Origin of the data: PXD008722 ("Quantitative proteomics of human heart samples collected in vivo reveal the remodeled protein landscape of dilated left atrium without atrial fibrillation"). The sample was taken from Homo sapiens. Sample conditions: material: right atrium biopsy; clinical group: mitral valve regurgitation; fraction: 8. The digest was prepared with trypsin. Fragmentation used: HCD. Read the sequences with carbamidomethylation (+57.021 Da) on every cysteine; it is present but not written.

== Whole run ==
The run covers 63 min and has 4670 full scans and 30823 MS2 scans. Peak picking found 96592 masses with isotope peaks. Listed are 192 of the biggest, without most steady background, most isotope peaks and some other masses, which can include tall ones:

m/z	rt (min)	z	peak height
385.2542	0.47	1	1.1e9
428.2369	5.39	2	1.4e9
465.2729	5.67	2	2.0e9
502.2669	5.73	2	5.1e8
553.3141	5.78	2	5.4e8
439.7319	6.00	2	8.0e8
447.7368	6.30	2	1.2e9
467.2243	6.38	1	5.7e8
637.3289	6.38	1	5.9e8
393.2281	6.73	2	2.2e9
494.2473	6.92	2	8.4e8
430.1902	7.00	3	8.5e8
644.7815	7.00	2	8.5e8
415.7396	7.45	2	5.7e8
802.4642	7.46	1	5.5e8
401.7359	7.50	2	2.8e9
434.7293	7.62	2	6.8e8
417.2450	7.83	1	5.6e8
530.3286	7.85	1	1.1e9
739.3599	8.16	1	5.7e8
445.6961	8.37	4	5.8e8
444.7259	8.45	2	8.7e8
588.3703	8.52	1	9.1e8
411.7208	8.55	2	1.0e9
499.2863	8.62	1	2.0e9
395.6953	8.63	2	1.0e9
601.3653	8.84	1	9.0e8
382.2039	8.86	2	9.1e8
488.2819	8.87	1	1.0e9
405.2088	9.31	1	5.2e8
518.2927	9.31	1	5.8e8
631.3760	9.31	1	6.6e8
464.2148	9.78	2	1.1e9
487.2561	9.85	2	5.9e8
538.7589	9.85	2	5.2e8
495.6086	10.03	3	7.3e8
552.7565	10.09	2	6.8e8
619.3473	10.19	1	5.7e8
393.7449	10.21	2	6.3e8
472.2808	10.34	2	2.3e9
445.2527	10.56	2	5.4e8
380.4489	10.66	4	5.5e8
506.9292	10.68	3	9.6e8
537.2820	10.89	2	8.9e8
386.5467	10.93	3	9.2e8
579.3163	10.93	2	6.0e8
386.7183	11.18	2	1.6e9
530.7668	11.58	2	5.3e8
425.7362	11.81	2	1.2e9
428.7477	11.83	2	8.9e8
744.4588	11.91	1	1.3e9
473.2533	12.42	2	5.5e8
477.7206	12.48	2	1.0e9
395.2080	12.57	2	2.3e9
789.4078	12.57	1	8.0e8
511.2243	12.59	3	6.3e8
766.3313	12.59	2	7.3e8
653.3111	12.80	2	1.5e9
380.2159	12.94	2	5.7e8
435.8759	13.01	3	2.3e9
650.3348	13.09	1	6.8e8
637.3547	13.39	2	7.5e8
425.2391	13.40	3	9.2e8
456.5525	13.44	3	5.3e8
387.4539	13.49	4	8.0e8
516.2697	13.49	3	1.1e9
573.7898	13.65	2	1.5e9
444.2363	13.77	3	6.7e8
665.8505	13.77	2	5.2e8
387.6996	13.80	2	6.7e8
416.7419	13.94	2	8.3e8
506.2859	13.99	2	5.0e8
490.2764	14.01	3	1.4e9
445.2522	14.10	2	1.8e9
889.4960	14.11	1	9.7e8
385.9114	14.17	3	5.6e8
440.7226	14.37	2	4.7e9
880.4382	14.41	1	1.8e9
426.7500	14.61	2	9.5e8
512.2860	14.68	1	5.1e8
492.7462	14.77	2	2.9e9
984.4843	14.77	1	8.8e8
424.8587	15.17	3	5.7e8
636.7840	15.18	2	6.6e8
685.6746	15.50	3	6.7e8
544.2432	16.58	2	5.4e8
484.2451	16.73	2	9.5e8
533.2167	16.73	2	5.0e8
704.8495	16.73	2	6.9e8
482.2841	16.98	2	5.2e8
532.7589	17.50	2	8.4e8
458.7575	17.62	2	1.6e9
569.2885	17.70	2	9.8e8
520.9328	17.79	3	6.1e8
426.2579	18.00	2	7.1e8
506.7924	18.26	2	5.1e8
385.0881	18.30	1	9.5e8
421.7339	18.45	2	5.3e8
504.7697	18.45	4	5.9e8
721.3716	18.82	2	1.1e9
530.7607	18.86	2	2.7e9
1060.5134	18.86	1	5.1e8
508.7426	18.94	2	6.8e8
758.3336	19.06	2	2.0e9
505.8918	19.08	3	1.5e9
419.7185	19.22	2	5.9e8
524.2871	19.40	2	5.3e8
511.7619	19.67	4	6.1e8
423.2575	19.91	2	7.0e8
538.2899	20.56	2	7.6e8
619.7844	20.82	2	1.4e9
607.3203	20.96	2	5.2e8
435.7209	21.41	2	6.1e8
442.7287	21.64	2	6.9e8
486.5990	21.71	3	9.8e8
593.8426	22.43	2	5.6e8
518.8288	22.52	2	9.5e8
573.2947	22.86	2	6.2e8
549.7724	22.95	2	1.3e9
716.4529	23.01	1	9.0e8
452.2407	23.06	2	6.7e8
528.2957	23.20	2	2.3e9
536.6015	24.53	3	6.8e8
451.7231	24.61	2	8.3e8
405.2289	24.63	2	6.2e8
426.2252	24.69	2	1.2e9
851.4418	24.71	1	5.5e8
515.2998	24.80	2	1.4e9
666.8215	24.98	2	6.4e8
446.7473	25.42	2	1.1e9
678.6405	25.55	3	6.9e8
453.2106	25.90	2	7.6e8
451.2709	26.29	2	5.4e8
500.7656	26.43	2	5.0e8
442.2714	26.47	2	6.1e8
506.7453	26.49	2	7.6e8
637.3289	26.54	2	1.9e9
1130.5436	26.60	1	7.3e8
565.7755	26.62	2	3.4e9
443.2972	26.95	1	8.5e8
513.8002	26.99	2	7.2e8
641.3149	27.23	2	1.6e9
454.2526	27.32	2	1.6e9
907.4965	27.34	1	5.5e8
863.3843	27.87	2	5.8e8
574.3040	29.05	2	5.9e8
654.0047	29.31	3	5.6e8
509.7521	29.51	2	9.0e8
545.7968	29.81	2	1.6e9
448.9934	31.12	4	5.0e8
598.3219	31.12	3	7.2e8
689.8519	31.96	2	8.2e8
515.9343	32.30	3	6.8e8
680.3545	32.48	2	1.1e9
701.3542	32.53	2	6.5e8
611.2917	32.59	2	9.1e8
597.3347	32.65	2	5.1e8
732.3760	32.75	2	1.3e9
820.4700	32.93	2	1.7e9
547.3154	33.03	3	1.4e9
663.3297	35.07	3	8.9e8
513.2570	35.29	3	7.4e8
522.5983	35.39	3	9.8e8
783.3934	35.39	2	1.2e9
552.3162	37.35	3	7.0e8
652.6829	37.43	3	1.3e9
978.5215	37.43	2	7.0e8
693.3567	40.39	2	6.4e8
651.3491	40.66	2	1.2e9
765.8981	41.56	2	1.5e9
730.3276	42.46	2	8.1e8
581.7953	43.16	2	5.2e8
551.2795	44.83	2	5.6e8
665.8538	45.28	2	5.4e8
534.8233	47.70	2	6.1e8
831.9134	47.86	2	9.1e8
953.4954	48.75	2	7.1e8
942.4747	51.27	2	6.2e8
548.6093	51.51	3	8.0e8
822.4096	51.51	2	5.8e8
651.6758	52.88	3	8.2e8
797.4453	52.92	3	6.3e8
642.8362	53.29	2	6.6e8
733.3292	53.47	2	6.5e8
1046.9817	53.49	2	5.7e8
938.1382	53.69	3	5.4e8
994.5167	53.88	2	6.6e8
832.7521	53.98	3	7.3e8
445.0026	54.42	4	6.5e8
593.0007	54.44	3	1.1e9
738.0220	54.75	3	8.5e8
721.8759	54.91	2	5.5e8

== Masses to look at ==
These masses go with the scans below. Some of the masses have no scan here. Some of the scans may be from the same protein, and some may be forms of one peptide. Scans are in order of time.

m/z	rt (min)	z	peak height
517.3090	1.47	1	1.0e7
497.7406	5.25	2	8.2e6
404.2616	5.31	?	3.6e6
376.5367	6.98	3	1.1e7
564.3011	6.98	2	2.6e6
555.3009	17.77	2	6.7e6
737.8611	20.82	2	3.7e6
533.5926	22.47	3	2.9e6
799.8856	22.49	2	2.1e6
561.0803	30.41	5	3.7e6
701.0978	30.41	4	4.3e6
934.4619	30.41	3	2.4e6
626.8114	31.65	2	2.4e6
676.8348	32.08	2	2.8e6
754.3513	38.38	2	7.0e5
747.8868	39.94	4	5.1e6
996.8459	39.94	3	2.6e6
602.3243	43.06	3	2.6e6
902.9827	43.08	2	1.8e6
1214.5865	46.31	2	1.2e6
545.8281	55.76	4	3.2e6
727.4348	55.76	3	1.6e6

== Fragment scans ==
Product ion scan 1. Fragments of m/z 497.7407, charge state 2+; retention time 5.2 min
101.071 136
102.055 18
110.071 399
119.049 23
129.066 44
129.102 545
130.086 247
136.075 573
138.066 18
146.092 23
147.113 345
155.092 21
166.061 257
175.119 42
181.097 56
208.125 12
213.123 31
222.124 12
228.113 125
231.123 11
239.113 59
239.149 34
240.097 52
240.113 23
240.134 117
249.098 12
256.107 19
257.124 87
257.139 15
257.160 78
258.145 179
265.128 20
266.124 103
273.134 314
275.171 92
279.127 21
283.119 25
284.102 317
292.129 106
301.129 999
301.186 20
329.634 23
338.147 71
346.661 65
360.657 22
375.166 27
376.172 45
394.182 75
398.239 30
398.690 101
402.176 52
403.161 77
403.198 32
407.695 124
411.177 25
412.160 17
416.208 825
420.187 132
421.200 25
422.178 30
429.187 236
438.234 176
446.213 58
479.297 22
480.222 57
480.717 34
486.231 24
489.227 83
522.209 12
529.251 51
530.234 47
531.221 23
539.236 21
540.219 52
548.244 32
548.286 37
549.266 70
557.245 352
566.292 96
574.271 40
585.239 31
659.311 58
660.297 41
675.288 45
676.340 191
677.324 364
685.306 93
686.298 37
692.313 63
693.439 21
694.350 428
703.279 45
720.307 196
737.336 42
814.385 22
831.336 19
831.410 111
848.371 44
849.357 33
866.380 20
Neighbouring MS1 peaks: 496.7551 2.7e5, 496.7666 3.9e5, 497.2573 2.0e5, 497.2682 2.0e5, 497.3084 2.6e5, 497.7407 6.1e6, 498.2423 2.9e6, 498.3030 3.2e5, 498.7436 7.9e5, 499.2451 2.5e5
Fragment ions: immonium Q at 101.071 | immonium H at 110.071 | y1-H2O at 129.102 | y1-NH3 at 130.086 | immonium Y at 136.075 | y1 at 147.113 | internal QQ at 257.124 | y2-H2O at 257.160 | y2-NH3 at 258.145 | internal HQ at 266.124 | a2 at 273.134 | y2 at 275.171 | b4^2 at 279.127 | b2-H2O at 283.119 | internal QY at 292.129 | b2 at 301.129 | b5^2 at 360.657 | internal HQQ at 394.182 | y6-NH3^2 at 407.695 | b3-H2O at 411.177 | b3-NH3 at 412.160 | y6^2 at 416.208 | internal QQY at 420.187 | b3 at 429.187 | y3 at 438.234 | precursor-NH3^2 at 489.227 | a4 at 529.251 | b4-H2O at 539.236 | b4-NH3 at 540.219 | internal QQYQ at 548.244 | y4-NH3 at 549.266 | b4 at 557.245 | y4 at 566.292 | y5-NH3 at 677.324 | a5 at 692.313 | y5 at 694.350 | b5-NH3 at 703.279 | b5 at 720.307 | y6-NH3 at 814.385 | b6-NH3 at 831.336 | y6 at 831.410 | b6 at 848.371
Candidate peptides: {"YHQQYQK": 0.99}
From: Nebulin-related-anchoring protein (NRAP, Q86VF7)

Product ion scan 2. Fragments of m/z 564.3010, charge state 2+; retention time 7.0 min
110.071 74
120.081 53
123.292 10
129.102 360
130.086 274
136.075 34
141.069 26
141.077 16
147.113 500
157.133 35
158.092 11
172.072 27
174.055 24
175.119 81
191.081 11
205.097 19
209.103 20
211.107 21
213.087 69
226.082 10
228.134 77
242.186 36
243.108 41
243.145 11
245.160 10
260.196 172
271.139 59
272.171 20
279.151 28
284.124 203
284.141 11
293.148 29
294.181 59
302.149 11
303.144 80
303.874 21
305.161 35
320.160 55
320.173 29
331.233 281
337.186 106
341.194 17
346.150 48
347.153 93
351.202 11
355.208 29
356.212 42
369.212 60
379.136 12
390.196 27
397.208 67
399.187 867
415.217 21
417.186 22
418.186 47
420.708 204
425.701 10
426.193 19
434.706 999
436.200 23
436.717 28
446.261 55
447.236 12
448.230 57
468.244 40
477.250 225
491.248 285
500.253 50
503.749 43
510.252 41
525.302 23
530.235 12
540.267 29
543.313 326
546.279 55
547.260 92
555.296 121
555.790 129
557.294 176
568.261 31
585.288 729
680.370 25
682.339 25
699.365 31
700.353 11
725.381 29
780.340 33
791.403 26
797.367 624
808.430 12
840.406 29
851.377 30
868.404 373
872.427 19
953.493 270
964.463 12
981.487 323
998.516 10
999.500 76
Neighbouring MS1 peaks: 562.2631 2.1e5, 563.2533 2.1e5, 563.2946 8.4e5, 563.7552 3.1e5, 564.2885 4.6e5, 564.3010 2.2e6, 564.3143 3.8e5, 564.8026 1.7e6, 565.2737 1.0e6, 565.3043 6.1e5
Fragment ions: immonium H at 110.071 | y1-H2O at 129.102 | y1-NH3 at 130.086 | immonium Y at 136.075 | y1 at 147.113 | internal PD at 213.087 | y2-H2O at 242.186 | y2 at 260.196 | internal PDA at 284.124 | b4-H2O^2 at 284.141 | b4^2 at 293.148 | b2-NH3 at 303.144 | b2 at 320.173 | y3 at 331.233 | internal PDAL at 397.208 | b6^2 at 399.187 | b7-H2O^2 at 425.701 | b7-NH3^2 at 426.193 | b7^2 at 434.706 | y4 at 446.261 | b3 at 448.230 | b8^2 at 491.248 | y5-H2O at 525.302 | y5 at 543.313 | precursor-H2O^2 at 555.296 | precursor-NH3^2 at 555.790 | a4 at 557.294 | b4-NH3 at 568.261 | b4 at 585.288 | y6 at 680.370 | b5 at 682.339 | b6-NH3 at 780.340 | y7-NH3 at 791.403 | b6 at 797.367 | y7 at 808.430 | a7 at 840.406 | b7-NH3 at 851.377 | b7 at 868.404 | a8 at 953.493 | b8-NH3 at 964.463 | b8 at 981.487
Candidate peptides: {"YRQHPDALK": 0.99}
From: Nebulin-related-anchoring protein (NRAP, Q86VF7)

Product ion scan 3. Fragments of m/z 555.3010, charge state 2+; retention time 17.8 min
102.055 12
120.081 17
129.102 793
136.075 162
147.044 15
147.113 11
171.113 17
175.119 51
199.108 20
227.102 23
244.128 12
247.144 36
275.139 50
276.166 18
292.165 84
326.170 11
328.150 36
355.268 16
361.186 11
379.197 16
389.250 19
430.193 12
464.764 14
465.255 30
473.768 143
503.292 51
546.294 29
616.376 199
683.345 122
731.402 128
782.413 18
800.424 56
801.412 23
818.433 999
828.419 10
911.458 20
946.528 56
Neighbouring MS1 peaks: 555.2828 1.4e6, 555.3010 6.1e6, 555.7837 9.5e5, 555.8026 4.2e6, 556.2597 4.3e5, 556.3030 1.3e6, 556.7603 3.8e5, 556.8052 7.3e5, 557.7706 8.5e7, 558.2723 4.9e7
Fragment ions: immonium Y at 136.075 | y1 at 175.119 | b2-NH3 at 275.139 | y2 at 276.166 | b2 at 292.165 | b3 at 379.197 | y3 at 389.250 | internal SDLN at 430.193 | y8-H2O^2 at 464.764 | y8-NH3^2 at 465.255 | y8^2 at 473.768 | y4 at 503.292 | precursor-H2O^2 at 546.294 | y5 at 616.376 | y6 at 731.402 | y7-H2O at 800.424 | y7-NH3 at 801.412 | y7 at 818.433 | y8 at 946.528
Candidate peptides: {"YKSDLNLTR": 0.99}
From: Nebulin-related-anchoring protein (NRAP, Q86VF7)

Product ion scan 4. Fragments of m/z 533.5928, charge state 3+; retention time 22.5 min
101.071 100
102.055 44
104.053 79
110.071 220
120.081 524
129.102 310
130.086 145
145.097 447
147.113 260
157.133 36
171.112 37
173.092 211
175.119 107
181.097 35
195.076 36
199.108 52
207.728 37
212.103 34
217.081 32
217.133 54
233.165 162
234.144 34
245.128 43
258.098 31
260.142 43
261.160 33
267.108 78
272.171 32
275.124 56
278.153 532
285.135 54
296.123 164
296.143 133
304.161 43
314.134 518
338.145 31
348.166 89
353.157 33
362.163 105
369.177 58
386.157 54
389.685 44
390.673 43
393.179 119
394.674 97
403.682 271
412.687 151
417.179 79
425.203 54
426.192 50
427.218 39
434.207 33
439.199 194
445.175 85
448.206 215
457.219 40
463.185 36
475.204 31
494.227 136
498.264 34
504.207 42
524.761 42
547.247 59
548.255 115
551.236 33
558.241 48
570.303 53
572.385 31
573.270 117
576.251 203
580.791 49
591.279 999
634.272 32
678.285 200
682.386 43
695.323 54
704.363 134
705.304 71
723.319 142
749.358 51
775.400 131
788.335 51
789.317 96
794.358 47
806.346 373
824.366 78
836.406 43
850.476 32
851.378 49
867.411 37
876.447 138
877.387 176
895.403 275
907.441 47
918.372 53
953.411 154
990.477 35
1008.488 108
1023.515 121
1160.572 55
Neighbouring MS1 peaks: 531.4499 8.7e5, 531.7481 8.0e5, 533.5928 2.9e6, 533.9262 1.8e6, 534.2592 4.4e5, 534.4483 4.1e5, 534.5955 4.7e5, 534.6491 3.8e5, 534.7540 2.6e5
Fragment ions: immonium E at 102.055 | immonium M at 104.053 | immonium H at 110.071 | immonium F at 120.081 | y1-H2O at 129.102 | y1-NH3 at 130.086 | a2 at 145.097 | y1 at 147.113 | internal PT-CO at 171.112 | b2 at 173.092 | internal PT-H2O at 181.097 | internal PT at 199.108 | internal TD at 217.081 | y2-H2O at 260.142 | internal EH at 267.108 | internal HH at 275.124 | y2 at 278.153 | internal HF at 285.135 | internal PTD-H2O at 296.123 | y5^2 at 296.143 | internal PTD at 314.134 | internal AEH at 338.145 | b6-H2O^2 at 353.157 | b6^2 at 362.163 | y3 at 393.179 | b7-H2O^2 at 403.682 | b7^2 at 412.687 | internal LPTD at 427.218 | internal PTDM at 445.175 | b8^2 at 448.206 | internal HFTA at 457.219 | internal AEHH at 475.204 | y4 at 494.227 | a5 at 548.255 | internal EHHF at 551.236 | b5-H2O at 558.241 | y5-H2O at 573.270 | b5 at 576.251 | y10^2 at 580.791 | y5 at 591.279 | a6 at 695.323 | y6 at 704.363 | b6-H2O at 705.304 | b6 at 723.319 | y13^2 at 749.358 | y7 at 775.400 | b7 at 824.366 | a8 at 867.411 | y8 at 876.447 | b8-H2O at 877.387 | b8 at 895.403 | b9-H2O at 990.477 | b9 at 1008.488 | y9 at 1023.515 | y10 at 1160.572
Candidate peptides: {"TAEHHFTALPTDMK": 0.99}
From: Nebulin-related-anchoring protein (NRAP, Q86VF7)

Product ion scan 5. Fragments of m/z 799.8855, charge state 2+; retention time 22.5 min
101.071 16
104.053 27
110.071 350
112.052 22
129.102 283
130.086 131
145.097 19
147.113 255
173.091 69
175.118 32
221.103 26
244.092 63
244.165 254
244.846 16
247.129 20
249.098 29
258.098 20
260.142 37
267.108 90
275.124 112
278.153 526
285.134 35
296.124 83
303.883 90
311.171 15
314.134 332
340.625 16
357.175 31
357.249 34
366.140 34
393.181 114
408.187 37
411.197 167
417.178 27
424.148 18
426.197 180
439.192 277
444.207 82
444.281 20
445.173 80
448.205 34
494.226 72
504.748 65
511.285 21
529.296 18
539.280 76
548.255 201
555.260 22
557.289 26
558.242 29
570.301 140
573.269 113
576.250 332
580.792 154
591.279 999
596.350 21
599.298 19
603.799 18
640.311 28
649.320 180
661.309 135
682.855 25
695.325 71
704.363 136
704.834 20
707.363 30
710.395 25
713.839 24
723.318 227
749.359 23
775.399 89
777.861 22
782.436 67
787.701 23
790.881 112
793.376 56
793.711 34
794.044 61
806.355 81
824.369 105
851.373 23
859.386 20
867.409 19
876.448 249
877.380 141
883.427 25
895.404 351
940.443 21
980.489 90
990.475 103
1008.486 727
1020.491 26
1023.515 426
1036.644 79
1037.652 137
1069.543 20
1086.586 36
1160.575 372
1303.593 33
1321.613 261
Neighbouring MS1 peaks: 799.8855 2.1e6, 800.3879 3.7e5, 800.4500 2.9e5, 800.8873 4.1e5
The same neutral mass as scan 4, in a different charge state and at about the same time. The peaks in common include scan 4's y5, y6, y7, y8, y9, y10, y10^2 and y13^2.
Fragment ions: immonium M at 104.053 | immonium H at 110.071 | y1-H2O at 129.102 | y1-NH3 at 130.086 | a2 at 145.097 | y1 at 147.113 | b2 at 173.091 | internal HH-CO at 247.129 | internal EH-H2O at 249.098 | y2-H2O at 260.142 | internal EH at 267.108 | internal HH at 275.124 | y2 at 278.153 | internal HF at 285.134 | internal PTD-H2O at 296.124 | internal PTD at 314.134 | y3 at 393.181 | a4 at 411.197 | b4 at 439.192 | internal PTDM at 445.173 | b8^2 at 448.205 | y4 at 494.226 | b9^2 at 504.748 | a5 at 548.255 | b5-H2O at 558.242 | y5-H2O at 573.269 | b5 at 576.250 | y10^2 at 580.792 | y5 at 591.279 | b11^2 at 603.799 | y11-H2O^2 at 640.311 | y11^2 at 649.320 | b12^2 at 661.309 | a6 at 695.325 | y6 at 704.363 | y12-H2O^2 at 704.834 | y12^2 at 713.839 | b6 at 723.318 | y13^2 at 749.359 | y7 at 775.399 | precursor-H2O^2 at 790.881 | b7-H2O at 806.355 | b7 at 824.369 | a8 at 867.409 | y8 at 876.448 | b8 at 895.404 | a9 at 980.489 | b9-H2O at 990.475 | b9 at 1008.486 | y9 at 1023.515 | y10 at 1160.575 | b12-H2O at 1303.593 | b12 at 1321.613
Candidate peptides: {"TAEHHFTALPTDMK": 0.99}
From: Nebulin-related-anchoring protein (NRAP, Q86VF7)

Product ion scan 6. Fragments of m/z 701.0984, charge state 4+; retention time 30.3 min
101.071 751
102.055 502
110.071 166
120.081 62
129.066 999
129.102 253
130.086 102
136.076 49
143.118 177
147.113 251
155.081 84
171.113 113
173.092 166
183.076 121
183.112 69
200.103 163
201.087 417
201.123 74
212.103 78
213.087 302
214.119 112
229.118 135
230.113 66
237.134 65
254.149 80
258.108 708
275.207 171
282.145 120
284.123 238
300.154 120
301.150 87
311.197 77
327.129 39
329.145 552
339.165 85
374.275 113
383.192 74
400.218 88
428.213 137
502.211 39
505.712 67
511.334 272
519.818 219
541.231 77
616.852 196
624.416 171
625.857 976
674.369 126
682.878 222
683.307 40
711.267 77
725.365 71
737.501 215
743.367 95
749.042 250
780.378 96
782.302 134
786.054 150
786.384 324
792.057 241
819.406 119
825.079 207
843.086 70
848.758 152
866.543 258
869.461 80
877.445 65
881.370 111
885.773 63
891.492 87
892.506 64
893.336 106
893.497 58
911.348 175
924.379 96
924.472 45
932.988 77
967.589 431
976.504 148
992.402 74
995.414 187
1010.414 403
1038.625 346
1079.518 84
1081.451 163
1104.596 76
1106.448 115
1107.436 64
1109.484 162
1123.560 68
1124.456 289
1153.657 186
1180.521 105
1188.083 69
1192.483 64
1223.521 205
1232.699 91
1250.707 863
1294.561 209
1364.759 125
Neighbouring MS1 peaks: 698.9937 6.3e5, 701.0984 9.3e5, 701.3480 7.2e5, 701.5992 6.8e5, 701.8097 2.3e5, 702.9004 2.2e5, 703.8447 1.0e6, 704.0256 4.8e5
Fragment ions: a2 at 101.071 | immonium E at 102.055 | immonium H at 110.071 | b2 at 129.066 | y1-H2O at 129.102 | y1-NH3 at 130.086 | internal AV-CO at 143.118 | y1 at 147.113 | internal AT-H2O at 155.081 | internal AV at 171.113 | internal AT at 173.092 | internal AE-H2O at 183.076 | internal AE at 201.087 | internal VE-CO at 201.123 | internal NP at 212.103 | internal PD at 213.087 | internal VN at 214.119 | internal VE at 229.118 | a3 at 230.113 | internal HV at 237.134 | b3 at 258.108 | y2 at 275.207 | internal EAV-H2O at 282.145 | internal PDA at 284.123 | internal EAV at 300.154 | a4 at 301.150 | internal NPD at 327.129 | b4 at 329.145 | y3 at 374.275 | a5 at 400.218 | b5 at 428.213 | y4 at 511.334 | y9^2 at 519.818 | y11-H2O^2 at 616.852 | y5 at 624.416 | y11^2 at 625.857 | y12-NH3^2 at 674.369 | y12^2 at 682.878 | y20^3 at 725.365 | y6 at 737.501 | y21^3 at 749.042 | y22^3 at 792.057 | y23^3 at 825.079 | y24^3 at 848.758 | y7 at 866.543 | y17-NH3^2 at 924.472 | y17^2 at 932.988 | y8 at 967.589 | y9 at 1038.625 | y10 at 1153.657 | b13-NH3 at 1192.483 | y11-H2O at 1232.699 | y11 at 1250.707 | y12 at 1364.759
Candidate peptides: {"GAEAVEAGDHQSGEVNPDATEILHVKK": 0.99}
From: Nebulin-related-anchoring protein (NRAP, Q86VF7)

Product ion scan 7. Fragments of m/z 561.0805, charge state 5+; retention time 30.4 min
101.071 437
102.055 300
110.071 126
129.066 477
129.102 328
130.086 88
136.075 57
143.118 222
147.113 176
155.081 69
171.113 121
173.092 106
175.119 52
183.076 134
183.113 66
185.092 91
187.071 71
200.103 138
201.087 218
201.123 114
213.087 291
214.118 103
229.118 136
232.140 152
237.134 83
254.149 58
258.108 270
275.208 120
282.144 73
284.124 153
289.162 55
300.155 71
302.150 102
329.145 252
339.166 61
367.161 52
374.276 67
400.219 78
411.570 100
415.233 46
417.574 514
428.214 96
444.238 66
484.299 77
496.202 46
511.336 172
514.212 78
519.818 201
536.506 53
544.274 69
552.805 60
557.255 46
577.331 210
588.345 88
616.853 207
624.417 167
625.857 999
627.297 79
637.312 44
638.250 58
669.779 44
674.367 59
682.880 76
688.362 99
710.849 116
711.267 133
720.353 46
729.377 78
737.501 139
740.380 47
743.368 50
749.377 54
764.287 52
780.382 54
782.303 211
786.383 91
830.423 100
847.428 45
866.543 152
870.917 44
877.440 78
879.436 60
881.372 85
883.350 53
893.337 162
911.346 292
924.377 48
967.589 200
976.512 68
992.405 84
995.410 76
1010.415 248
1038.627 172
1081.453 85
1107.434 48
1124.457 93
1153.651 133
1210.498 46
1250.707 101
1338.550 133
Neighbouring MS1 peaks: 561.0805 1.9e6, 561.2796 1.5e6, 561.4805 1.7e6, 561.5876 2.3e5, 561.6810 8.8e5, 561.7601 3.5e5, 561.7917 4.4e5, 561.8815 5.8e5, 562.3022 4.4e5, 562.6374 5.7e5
The same neutral mass as scan 6, at another charge and at about the same time. Recurring here: that scan's y7, y8, y9, y9^2, y10, y11, y11^2 and y12^2.
Fragment ions: a2 at 101.071 | immonium E at 102.055 | immonium H at 110.071 | b2 at 129.066 | y1-H2O at 129.102 | y1-NH3 at 130.086 | internal AV-CO at 143.118 | y1 at 147.113 | internal AT-H2O at 155.081 | internal AV at 171.113 | internal AT at 173.092 | internal AE-H2O at 183.076 | internal PD-CO at 185.092 | internal GE at 187.071 | internal AE at 201.087 | internal VE-CO at 201.123 | internal PD at 213.087 | internal VN at 214.118 | internal VE at 229.118 | internal HV at 237.134 | b3 at 258.108 | y2 at 275.208 | internal EAV-H2O at 282.144 | internal PDA at 284.124 | internal EAV at 300.155 | b4 at 329.145 | y3 at 374.276 | a5 at 400.219 | y11^3 at 417.574 | b5 at 428.214 | y8^2 at 484.299 | y4 at 511.336 | internal PDATE at 514.212 | y9^2 at 519.818 | b6 at 557.255 | y10^2 at 577.331 | y11-H2O^2 at 616.853 | y5 at 624.417 | y11^2 at 625.857 | internal PDATEI at 627.297 | b14^2 at 669.779 | y12-NH3^2 at 674.367 | y12^2 at 682.880 | y6 at 737.501 | y7 at 866.543 | y8 at 967.589 | y9 at 1038.627 | y10 at 1153.651 | y11 at 1250.707 | b14 at 1338.550
Candidate peptides: {"GAEAVEAGDHQSGEVNPDATEILHVKK": 0.99}
From: Nebulin-related-anchoring protein (NRAP, Q86VF7)

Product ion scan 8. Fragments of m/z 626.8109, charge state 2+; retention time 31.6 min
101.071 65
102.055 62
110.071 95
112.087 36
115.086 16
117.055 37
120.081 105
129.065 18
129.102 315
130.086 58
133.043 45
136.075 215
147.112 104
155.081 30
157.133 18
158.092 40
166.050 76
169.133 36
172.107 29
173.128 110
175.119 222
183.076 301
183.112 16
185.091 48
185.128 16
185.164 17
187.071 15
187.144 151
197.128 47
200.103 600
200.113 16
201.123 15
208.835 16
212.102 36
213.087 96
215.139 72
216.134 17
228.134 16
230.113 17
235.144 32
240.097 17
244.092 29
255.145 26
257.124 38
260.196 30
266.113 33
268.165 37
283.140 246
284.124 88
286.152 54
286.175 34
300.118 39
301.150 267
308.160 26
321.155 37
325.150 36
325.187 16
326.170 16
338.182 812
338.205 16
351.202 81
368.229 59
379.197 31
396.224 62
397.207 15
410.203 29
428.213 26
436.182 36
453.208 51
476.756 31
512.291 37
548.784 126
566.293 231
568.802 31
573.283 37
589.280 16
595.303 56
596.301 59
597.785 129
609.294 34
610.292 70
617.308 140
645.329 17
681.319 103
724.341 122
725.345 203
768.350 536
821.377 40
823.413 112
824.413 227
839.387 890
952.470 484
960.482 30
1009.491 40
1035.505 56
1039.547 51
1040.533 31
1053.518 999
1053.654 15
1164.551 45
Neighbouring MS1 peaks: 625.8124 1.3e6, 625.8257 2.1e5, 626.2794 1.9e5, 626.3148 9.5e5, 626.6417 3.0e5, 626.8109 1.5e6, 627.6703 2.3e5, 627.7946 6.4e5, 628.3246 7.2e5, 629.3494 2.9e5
Fragment ions: immonium Q at 101.071 | immonium R-NH3 at 112.087 | immonium Y at 136.075 | internal LA-CO at 157.133 | y1-NH3 at 158.092 | a2 at 172.107 | y1 at 175.119 | b2-NH3 at 183.076 | internal LA at 185.128 | internal TL-CO at 187.144 | internal TL-H2O at 197.128 | b2 at 200.103 | internal QT-H2O at 212.102 | internal TL at 215.139 | internal QT at 230.113 | internal TLA-H2O at 268.165 | b3-H2O at 283.140 | b3-NH3 at 284.124 | internal TLA at 286.175 | b3 at 301.150 | y2-NH3 at 321.155 | y2 at 338.182 | b4-H2O at 396.224 | b4-NH3 at 397.207 | y3-NH3 at 436.182 | y3 at 453.208 | y4 at 566.293 | y5 at 681.319 | y6 at 768.350 | y7-H2O at 821.377 | y7 at 839.387 | y8 at 952.470 | y9-H2O at 1035.505 | y9 at 1053.518 | y10-NH3 at 1164.551
Candidate peptides: {"AQTLASDLDYR": 0.99}
From: Nebulin-related-anchoring protein (NRAP, Q86VF7)

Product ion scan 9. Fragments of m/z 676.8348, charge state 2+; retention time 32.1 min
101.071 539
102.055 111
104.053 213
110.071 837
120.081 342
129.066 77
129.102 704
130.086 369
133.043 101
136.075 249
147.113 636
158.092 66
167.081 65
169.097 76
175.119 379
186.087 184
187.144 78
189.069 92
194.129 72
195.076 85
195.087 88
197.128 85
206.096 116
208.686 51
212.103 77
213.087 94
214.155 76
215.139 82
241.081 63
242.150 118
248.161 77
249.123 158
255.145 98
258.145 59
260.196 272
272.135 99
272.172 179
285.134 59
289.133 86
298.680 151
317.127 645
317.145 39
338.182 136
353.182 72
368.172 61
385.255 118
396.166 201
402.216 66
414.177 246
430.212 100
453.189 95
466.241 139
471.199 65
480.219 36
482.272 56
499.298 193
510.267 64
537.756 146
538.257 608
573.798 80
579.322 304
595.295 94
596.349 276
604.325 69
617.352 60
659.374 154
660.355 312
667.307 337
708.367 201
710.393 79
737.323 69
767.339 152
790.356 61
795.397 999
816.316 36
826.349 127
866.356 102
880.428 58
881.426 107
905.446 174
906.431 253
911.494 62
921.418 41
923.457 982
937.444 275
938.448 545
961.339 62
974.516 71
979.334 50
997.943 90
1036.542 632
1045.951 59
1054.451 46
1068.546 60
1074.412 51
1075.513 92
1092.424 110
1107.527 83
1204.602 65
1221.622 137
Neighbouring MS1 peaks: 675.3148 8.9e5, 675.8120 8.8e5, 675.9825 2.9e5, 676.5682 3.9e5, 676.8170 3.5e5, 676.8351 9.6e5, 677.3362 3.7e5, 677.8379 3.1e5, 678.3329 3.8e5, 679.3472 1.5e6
Fragment ions: immonium Q at 101.071 | immonium E at 102.055 | immonium M at 104.053 | immonium Y at 136.075 | y1-NH3 at 158.092 | y1 at 175.119 | b2 at 189.069 | a3 at 289.133 | b3 at 317.127 | y2 at 338.182 | a4 at 402.216 | b4 at 430.212 | y3 at 466.241 | y9-H2O^2 at 573.798 | y4 at 579.322 | y5 at 708.367 | y6 at 795.397 | y7-H2O at 905.446 | y7-NH3 at 906.431 | y7 at 923.457 | y8 at 1036.542 | y10-NH3 at 1204.602 | y10 at 1221.622
Candidate peptides: {"MGQLQSELQYR": 0.99}
From: Nebulin-related-anchoring protein (NRAP, Q86VF7)

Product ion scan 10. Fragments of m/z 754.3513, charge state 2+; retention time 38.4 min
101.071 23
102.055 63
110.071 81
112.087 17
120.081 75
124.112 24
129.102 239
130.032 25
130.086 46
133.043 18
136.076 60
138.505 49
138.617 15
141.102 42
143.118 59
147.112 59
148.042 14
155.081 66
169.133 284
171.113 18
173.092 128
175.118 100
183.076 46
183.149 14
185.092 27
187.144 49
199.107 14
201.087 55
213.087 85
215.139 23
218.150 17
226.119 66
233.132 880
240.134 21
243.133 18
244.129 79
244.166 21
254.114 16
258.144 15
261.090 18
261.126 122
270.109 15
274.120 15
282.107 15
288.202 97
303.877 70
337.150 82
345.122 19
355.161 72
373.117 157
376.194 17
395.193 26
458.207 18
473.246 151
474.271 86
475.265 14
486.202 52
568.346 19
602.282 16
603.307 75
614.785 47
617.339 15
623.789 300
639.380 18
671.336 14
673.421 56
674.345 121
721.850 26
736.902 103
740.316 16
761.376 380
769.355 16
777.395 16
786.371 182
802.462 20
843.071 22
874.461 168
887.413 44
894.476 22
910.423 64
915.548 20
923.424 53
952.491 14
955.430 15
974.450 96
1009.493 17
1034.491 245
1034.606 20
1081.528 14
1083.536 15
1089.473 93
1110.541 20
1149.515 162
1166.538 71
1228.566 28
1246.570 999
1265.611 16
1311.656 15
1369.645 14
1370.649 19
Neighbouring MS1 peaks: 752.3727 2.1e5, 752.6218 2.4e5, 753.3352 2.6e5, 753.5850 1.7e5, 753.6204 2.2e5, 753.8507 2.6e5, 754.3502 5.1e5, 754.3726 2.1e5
Fragment ions: no ion series assigned
Candidate peptides: not identified

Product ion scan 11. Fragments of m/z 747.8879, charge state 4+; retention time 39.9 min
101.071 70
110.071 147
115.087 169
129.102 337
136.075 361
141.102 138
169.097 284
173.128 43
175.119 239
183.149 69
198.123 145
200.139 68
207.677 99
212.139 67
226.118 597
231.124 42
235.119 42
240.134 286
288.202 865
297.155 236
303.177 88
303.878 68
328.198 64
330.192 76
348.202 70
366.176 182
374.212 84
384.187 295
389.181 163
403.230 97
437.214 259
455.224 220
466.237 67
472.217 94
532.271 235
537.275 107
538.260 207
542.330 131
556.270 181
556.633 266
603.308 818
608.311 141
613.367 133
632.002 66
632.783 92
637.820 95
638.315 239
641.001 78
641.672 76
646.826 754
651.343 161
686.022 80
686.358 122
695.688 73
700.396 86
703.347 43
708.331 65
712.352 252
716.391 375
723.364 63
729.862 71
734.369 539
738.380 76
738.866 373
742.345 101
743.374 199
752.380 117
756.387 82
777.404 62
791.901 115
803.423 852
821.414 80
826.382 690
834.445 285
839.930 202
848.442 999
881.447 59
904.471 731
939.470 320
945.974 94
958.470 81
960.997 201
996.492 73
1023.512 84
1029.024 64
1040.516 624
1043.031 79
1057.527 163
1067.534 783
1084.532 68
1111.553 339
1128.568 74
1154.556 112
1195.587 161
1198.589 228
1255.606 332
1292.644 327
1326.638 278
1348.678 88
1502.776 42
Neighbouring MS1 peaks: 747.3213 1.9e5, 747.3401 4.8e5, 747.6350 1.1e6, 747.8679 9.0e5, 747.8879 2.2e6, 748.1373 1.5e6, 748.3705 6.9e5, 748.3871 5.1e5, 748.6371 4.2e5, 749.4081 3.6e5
Fragment ions: immonium Q at 101.071 | immonium H at 110.071 | immonium Y at 136.075 | y1 at 175.119 | internal PQ-CO at 198.123 | b2 at 200.139 | internal PQ at 226.118 | internal HP at 235.119 | y2 at 288.202 | b3 at 328.198 | internal HPL at 348.202 | internal PQY at 389.181 | y3 at 403.230 | y4 at 532.271 | b5 at 542.330 | y5 at 603.308 | b6 at 613.367 | y11-H2O^2 at 637.820 | y11-NH3^2 at 638.315 | b17^3 at 641.001 | y11^2 at 646.826 | b7 at 700.396 | y6 at 716.391 | b13-H2O^2 at 734.369 | b13^2 at 743.374 | b14^2 at 791.901 | y7 at 803.423 | b15-NH3^2 at 839.930 | b15^2 at 848.442 | y8 at 904.471 | b17^2 at 960.997 | y17^2 at 1023.512 | b10 at 1057.527 | y9 at 1067.534 | b19-NH3^2 at 1084.532 | y10 at 1195.587 | y11 at 1292.644 | b12 at 1348.678 | y13 at 1502.776
Candidate peptides: {"KAQTLASNQDYKHPLPQYTSLAEDLR with an M+1 precursor": 0.99}
From: Nebulin-related-anchoring protein (NRAP, Q86VF7)

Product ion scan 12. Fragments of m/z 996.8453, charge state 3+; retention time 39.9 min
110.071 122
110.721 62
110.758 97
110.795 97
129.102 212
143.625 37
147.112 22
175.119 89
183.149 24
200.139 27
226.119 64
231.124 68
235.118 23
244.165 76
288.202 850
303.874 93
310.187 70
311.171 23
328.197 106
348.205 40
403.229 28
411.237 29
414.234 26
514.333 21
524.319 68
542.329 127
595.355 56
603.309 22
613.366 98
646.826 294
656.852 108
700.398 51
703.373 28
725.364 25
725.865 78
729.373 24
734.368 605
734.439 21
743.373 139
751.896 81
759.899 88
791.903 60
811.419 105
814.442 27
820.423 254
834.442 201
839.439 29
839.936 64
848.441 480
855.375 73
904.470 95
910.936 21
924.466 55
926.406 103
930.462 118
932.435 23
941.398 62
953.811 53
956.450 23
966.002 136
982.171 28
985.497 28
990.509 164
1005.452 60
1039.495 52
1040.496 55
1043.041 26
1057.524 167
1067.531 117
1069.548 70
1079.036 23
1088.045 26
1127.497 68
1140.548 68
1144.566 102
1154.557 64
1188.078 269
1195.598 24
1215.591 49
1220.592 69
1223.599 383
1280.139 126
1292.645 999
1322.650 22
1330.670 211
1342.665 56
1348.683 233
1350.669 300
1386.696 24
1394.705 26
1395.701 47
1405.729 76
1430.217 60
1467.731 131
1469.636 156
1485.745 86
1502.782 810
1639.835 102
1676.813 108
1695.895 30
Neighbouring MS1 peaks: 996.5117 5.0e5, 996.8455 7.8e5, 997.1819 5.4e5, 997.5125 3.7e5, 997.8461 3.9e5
Fragment ions: immonium H at 110.071 | y1 at 175.119 | b2 at 200.139 | internal PQ at 226.119 | internal HP at 235.118 | y2 at 288.202 | b3-H2O at 310.187 | b3-NH3 at 311.171 | b3 at 328.197 | internal HPL at 348.205 | y3 at 403.229 | b4-H2O at 411.237 | internal AQTL at 414.234 | a5 at 514.333 | b5-H2O at 524.319 | b5 at 542.329 | b6-H2O at 595.355 | y5 at 603.309 | b6 at 613.366 | y11^2 at 646.826 | b7 at 700.398 | y12^2 at 703.373 | b13-H2O^2 at 734.368 | b13^2 at 743.373 | y13^2 at 751.896 | b14^2 at 791.903 | y14-H2O^2 at 811.419 | b8 at 814.442 | y14^2 at 820.423 | b15-H2O^2 at 839.439 | b15-NH3^2 at 839.936 | b15^2 at 848.441 | y8 at 904.470 | y25^3 at 953.811 | y16^2 at 966.002 | precursor-H2O^3 at 990.509 | b10-NH3 at 1040.496 | b10 at 1057.524 | y9 at 1067.531 | y18-NH3^2 at 1079.036 | y19^2 at 1144.566 | y20^2 at 1188.078 | y10 at 1195.598 | b11 at 1220.592 | y21^2 at 1223.599 | y22^2 at 1280.139 | y11 at 1292.645 | y23^2 at 1330.670 | b12 at 1348.683 | b24^2 at 1350.669 | y24^2 at 1394.705 | y12 at 1405.729 | y25^2 at 1430.217 | b13-H2O at 1467.731 | b13 at 1485.745 | y13 at 1502.782 | y14 at 1639.835 | b15 at 1695.895
Candidate peptides: {"KAQTLASNQDYKHPLPQYTSLAEDLR with an M+1 precursor": 0.99}
From: Nebulin-related-anchoring protein (NRAP, Q86VF7)

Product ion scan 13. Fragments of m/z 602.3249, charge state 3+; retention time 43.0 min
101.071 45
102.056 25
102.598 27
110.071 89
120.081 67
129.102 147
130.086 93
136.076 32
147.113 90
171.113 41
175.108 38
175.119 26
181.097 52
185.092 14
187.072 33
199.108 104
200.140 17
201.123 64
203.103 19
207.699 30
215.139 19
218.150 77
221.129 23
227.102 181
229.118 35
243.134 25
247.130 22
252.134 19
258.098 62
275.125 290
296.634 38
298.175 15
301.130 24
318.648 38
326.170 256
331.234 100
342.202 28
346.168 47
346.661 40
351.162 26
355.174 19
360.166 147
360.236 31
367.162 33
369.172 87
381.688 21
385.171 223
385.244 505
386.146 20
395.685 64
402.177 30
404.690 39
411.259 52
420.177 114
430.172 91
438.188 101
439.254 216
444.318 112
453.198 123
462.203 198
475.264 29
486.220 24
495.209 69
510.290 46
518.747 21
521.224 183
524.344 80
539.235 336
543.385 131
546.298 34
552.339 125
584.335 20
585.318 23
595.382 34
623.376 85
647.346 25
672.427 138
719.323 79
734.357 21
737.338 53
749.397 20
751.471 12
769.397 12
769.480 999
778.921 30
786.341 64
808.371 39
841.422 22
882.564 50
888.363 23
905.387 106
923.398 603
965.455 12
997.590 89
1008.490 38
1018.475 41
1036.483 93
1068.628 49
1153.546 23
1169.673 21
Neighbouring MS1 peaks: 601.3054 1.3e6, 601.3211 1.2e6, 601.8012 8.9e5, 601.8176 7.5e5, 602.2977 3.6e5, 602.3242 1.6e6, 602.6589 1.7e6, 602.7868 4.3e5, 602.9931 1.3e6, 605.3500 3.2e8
Fragment ions: immonium E at 102.056 | immonium H at 110.071 | y1-H2O at 129.102 | y1-NH3 at 130.086 | immonium Y at 136.076 | y1 at 147.113 | internal TP-CO at 171.113 | internal TP-H2O at 181.097 | internal AD at 187.072 | internal TP at 199.108 | y2-H2O at 200.140 | y2-NH3 at 201.123 | y2 at 218.150 | internal PE at 227.102 | internal DL at 229.118 | a2 at 247.130 | b2 at 275.125 | internal HY at 301.130 | b5^2 at 318.648 | internal DLP at 326.170 | y3 at 331.234 | internal EVL at 342.202 | b6-H2O^2 at 360.166 | b6^2 at 369.172 | internal PTAD at 385.171 | y7^2 at 385.244 | b7-H2O^2 at 395.685 | internal HYT at 402.177 | b7^2 at 404.690 | b3-H2O at 420.177 | b3 at 438.188 | internal LPEV at 439.254 | y4 at 444.318 | b8-H2O^2 at 453.198 | b8^2 at 462.203 | b9^2 at 518.747 | b4-H2O at 521.224 | b4 at 539.235 | y5 at 543.385 | internal PEVLL at 552.339 | internal PEVLLA at 623.376 | y6 at 672.427 | b6-H2O at 719.323 | b6 at 737.338 | y7-H2O at 751.471 | y7 at 769.480 | b7 at 808.371 | y8 at 882.564 | b8-H2O at 905.387 | b8 at 923.398 | y9 at 997.590 | a9 at 1008.490 | b9-H2O at 1018.475 | b9 at 1036.483 | y10 at 1068.628 | y11 at 1169.673
Candidate peptides: {"HHYTPTADLPEVLLAK": 0.99}
From: Nebulin-related-anchoring protein (NRAP, Q86VF7)

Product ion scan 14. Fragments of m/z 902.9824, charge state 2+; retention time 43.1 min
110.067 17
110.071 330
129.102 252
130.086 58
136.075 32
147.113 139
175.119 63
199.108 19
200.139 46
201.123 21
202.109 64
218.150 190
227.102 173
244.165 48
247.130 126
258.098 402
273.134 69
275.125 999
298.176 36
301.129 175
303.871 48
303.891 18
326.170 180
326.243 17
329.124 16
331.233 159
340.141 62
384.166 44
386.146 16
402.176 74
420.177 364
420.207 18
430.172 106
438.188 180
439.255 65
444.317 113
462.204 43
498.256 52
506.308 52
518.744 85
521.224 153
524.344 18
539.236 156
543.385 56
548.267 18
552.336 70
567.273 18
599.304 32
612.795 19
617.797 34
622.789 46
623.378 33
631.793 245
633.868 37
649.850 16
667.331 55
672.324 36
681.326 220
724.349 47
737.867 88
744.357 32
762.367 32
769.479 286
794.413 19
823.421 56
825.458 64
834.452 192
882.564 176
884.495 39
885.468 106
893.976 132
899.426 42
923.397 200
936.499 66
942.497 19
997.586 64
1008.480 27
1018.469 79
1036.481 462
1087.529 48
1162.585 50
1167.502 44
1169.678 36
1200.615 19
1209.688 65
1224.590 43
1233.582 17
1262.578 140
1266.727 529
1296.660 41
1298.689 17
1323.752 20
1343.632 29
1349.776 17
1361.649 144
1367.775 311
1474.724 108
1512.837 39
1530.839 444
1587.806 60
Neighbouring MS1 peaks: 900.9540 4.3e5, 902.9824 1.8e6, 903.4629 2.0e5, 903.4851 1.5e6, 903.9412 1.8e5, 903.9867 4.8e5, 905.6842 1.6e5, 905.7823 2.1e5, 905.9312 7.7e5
The same neutral mass as scan 13, at another charge and at about the same time. Shared peaks include that scan's y2, y3, y4, y5, y7, y8, y9 and y11.
Fragment ions: immonium H at 110.071 | y1-H2O at 129.102 | y1-NH3 at 130.086 | immonium Y at 136.075 | y1 at 147.113 | internal TP at 199.108 | y2-H2O at 200.139 | y2-NH3 at 201.123 | y2 at 218.150 | internal PE at 227.102 | a2 at 247.130 | internal HY-CO at 273.134 | b2 at 275.125 | internal HY at 301.129 | internal DLP at 326.170 | internal VLL at 326.243 | y3 at 331.233 | internal HYT-H2O at 384.166 | internal HYT at 402.176 | b3-H2O at 420.177 | b3 at 438.188 | internal LPEV at 439.255 | y4 at 444.317 | b8^2 at 462.204 | internal PTADL at 498.256 | b9^2 at 518.744 | b4-H2O at 521.224 | b4 at 539.236 | y5 at 543.385 | internal PEVLL at 552.336 | b10^2 at 567.273 | b11-H2O^2 at 622.789 | internal PEVLLA at 623.378 | b11^2 at 631.793 | y12^2 at 633.868 | b12-H2O^2 at 672.324 | b12^2 at 681.326 | b13^2 at 737.867 | y7 at 769.479 | b14^2 at 794.413 | y15^2 at 834.452 | y8 at 882.564 | precursor-H2O^2 at 893.976 | b8 at 923.397 | y9 at 997.586 | b9-H2O at 1018.469 | b9 at 1036.481 | y11 at 1169.678 | b11 at 1262.578 | y12 at 1266.727 | b12-H2O at 1343.632 | y13-H2O at 1349.776 | b12 at 1361.649 | y13 at 1367.775 | b13 at 1474.724 | y14-H2O at 1512.837 | y14 at 1530.839 | b14 at 1587.806
Candidate peptides: {"HHYTPTADLPEVLLAK": 0.99}
From: Nebulin-related-anchoring protein (NRAP, Q86VF7)

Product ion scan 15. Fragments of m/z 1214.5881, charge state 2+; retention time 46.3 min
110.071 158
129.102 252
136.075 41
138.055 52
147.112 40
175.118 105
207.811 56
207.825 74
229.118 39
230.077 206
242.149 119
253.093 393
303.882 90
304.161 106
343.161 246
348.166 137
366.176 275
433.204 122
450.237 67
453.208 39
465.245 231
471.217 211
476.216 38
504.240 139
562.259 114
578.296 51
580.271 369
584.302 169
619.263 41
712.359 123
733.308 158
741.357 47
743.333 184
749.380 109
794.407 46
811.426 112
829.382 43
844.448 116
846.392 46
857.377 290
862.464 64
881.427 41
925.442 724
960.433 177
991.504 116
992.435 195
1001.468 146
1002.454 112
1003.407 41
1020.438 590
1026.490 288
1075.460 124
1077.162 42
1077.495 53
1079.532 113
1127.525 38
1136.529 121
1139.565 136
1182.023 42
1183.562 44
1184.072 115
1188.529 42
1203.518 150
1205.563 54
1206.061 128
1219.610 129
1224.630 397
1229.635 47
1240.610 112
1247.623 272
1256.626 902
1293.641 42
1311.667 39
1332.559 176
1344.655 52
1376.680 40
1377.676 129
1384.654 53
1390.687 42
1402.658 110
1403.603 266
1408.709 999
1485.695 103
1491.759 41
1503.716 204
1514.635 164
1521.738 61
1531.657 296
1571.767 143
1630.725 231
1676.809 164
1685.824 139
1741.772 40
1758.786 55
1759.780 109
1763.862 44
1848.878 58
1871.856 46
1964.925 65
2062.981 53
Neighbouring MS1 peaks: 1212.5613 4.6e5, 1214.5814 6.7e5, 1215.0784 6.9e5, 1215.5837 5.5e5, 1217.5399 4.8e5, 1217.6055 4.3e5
Fragment ions: immonium H at 110.071 | y1-H2O at 129.102 | immonium Y at 136.075 | y1 at 147.112 | internal DI at 229.118 | b2 at 253.093 | b3-H2O at 348.166 | b3 at 366.176 | internal YPAT at 433.204 | y4 at 450.237 | b4 at 465.245 | internal PSYQ at 476.216 | b5-H2O at 562.259 | y5 at 578.296 | b5 at 580.271 | y6 at 741.357 | b6 at 743.333 | a7 at 829.382 | b7 at 857.377 | y8 at 925.442 | b8-NH3 at 1003.407 | b8 at 1020.438 | y9 at 1026.490 | y19-H2O^2 at 1079.532 | y10 at 1139.565 | b10 at 1188.529 | precursor-H2O^2 at 1205.563 | precursor-NH3^2 at 1206.061 | y11 at 1240.610 | y12-H2O at 1293.641 | y12 at 1311.667 | b12-H2O at 1384.654 | y13-H2O at 1390.687 | b12 at 1402.658 | y13 at 1408.709 | b13-H2O at 1485.695 | b13 at 1503.716 | y14 at 1571.767 | y15 at 1685.824 | y16 at 1848.878 | y18 at 2062.981
Candidate peptides: {"HDIVDYNYPATLTPSYQTAMK": 0.90}
From: Nebulin-related-anchoring protein (NRAP, Q86VF7)

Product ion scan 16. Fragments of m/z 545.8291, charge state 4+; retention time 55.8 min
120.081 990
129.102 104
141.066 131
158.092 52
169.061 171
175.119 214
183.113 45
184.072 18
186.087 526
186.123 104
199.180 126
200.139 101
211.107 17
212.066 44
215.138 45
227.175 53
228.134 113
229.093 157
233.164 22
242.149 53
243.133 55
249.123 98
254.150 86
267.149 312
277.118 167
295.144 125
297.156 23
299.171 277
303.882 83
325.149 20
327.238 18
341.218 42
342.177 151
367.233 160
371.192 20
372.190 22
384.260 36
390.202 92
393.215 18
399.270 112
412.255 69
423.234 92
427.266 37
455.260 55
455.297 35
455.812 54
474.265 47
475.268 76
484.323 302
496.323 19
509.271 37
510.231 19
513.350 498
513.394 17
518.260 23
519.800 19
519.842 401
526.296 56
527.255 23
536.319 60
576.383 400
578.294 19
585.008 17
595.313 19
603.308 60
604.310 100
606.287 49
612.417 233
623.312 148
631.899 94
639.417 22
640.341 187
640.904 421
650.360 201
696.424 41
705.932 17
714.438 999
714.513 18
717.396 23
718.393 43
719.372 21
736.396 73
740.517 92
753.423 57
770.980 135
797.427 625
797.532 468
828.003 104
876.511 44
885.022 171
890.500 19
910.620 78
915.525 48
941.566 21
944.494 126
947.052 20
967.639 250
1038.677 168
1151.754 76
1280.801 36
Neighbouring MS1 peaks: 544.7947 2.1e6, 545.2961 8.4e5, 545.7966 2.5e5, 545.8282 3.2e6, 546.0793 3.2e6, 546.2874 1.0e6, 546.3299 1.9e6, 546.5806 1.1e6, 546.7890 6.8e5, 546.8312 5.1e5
Fragment ions: immonium F at 120.081 | a2 at 158.092 | b2-NH3 at 169.061 | y1 at 175.119 | b2 at 186.087 | internal GK at 186.123 | internal LI-CO at 199.180 | y3-NH3^2 at 200.139 | internal EL-CO at 215.138 | internal LI at 227.175 | internal NL at 228.134 | internal NN at 229.093 | internal LAG at 242.149 | internal EL at 243.133 | internal FE-CO at 249.123 | internal FE at 277.118 | b3 at 299.171 | internal NLI at 341.218 | internal INN at 342.177 | internal ELAG at 371.192 | internal IFE-H2O at 372.190 | a4 at 384.260 | internal IFE at 390.202 | y7^2 at 399.270 | b4 at 412.255 | internal NLIN at 455.260 | y8^2 at 455.812 | y9^2 at 484.323 | y4-NH3 at 496.323 | b5-NH3 at 509.271 | y4 at 513.350 | y10^2 at 519.842 | b5 at 526.296 | y11^2 at 576.383 | y5 at 612.417 | b6-NH3 at 623.312 | y12-H2O^2 at 631.899 | b6 at 640.341 | y12^2 at 640.904 | y13-NH3^2 at 705.932 | y13^2 at 714.438 | b7-NH3 at 736.396 | y6 at 740.517 | b7 at 753.423 | y14^2 at 770.980 | y7 at 797.532 | y15^2 at 828.003 | y16-NH3^2 at 876.511 | y16^2 at 885.022 | y8 at 910.620 | y17^2 at 941.566 | y9 at 967.639 | y10 at 1038.677 | y11 at 1151.754 | y12 at 1280.801
Candidate peptides: {"ANLINNIFELAGLGKVPLKR": 0.99}
From: Leucyl-cystinyl aminopeptidase (LNPEP, Q9UIQ6)

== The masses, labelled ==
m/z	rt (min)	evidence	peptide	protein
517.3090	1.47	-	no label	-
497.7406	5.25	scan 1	YHQQYQK	NRAP
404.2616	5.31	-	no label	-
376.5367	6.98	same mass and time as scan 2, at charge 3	YRQHPDALK	NRAP
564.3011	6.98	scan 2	YRQHPDALK	NRAP
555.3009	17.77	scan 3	YKSDLNLTR	NRAP
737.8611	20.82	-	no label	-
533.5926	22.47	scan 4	TAEHHFTALPTDMK	NRAP
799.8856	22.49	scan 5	TAEHHFTALPTDMK	NRAP
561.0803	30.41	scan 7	GAEAVEAGDHQSGEVNPDATEILHVKK	NRAP
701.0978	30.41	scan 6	GAEAVEAGDHQSGEVNPDATEILHVKK	NRAP
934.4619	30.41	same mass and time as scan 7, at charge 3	GAEAVEAGDHQSGEVNPDATEILHVKK	NRAP
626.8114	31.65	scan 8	AQTLASDLDYR	NRAP
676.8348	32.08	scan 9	MGQLQSELQYR	NRAP
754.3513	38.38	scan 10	no label	-
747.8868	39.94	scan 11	KAQTLASNQDYKHPLPQYTSLAEDLR with an M+1 precursor	NRAP
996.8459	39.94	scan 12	KAQTLASNQDYKHPLPQYTSLAEDLR with an M+1 precursor	NRAP
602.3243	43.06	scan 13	HHYTPTADLPEVLLAK	NRAP
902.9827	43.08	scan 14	HHYTPTADLPEVLLAK	NRAP
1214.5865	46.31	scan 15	HDIVDYNYPATLTPSYQTAMK	NRAP
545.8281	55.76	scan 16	ANLINNIFELAGLGKVPLKR	LNPEP
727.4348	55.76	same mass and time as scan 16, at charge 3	ANLINNIFELAGLGKVPLKR	LNPEP

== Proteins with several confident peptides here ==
- Scans 1, 2, 3, 4, 5, 6, 7, 8, 9, 11, 12, 13, 14 and 15: 10 peptides of Nebulin-related-anchoring protein (NRAP, Q86VF7). These scans cover residues 264-270, 450-470, 643-653, 897-910, 961-969, 1003-1018, 1128-1153, 1337-1347, 1655-1663 and 1698-1724 of its 1730 residues.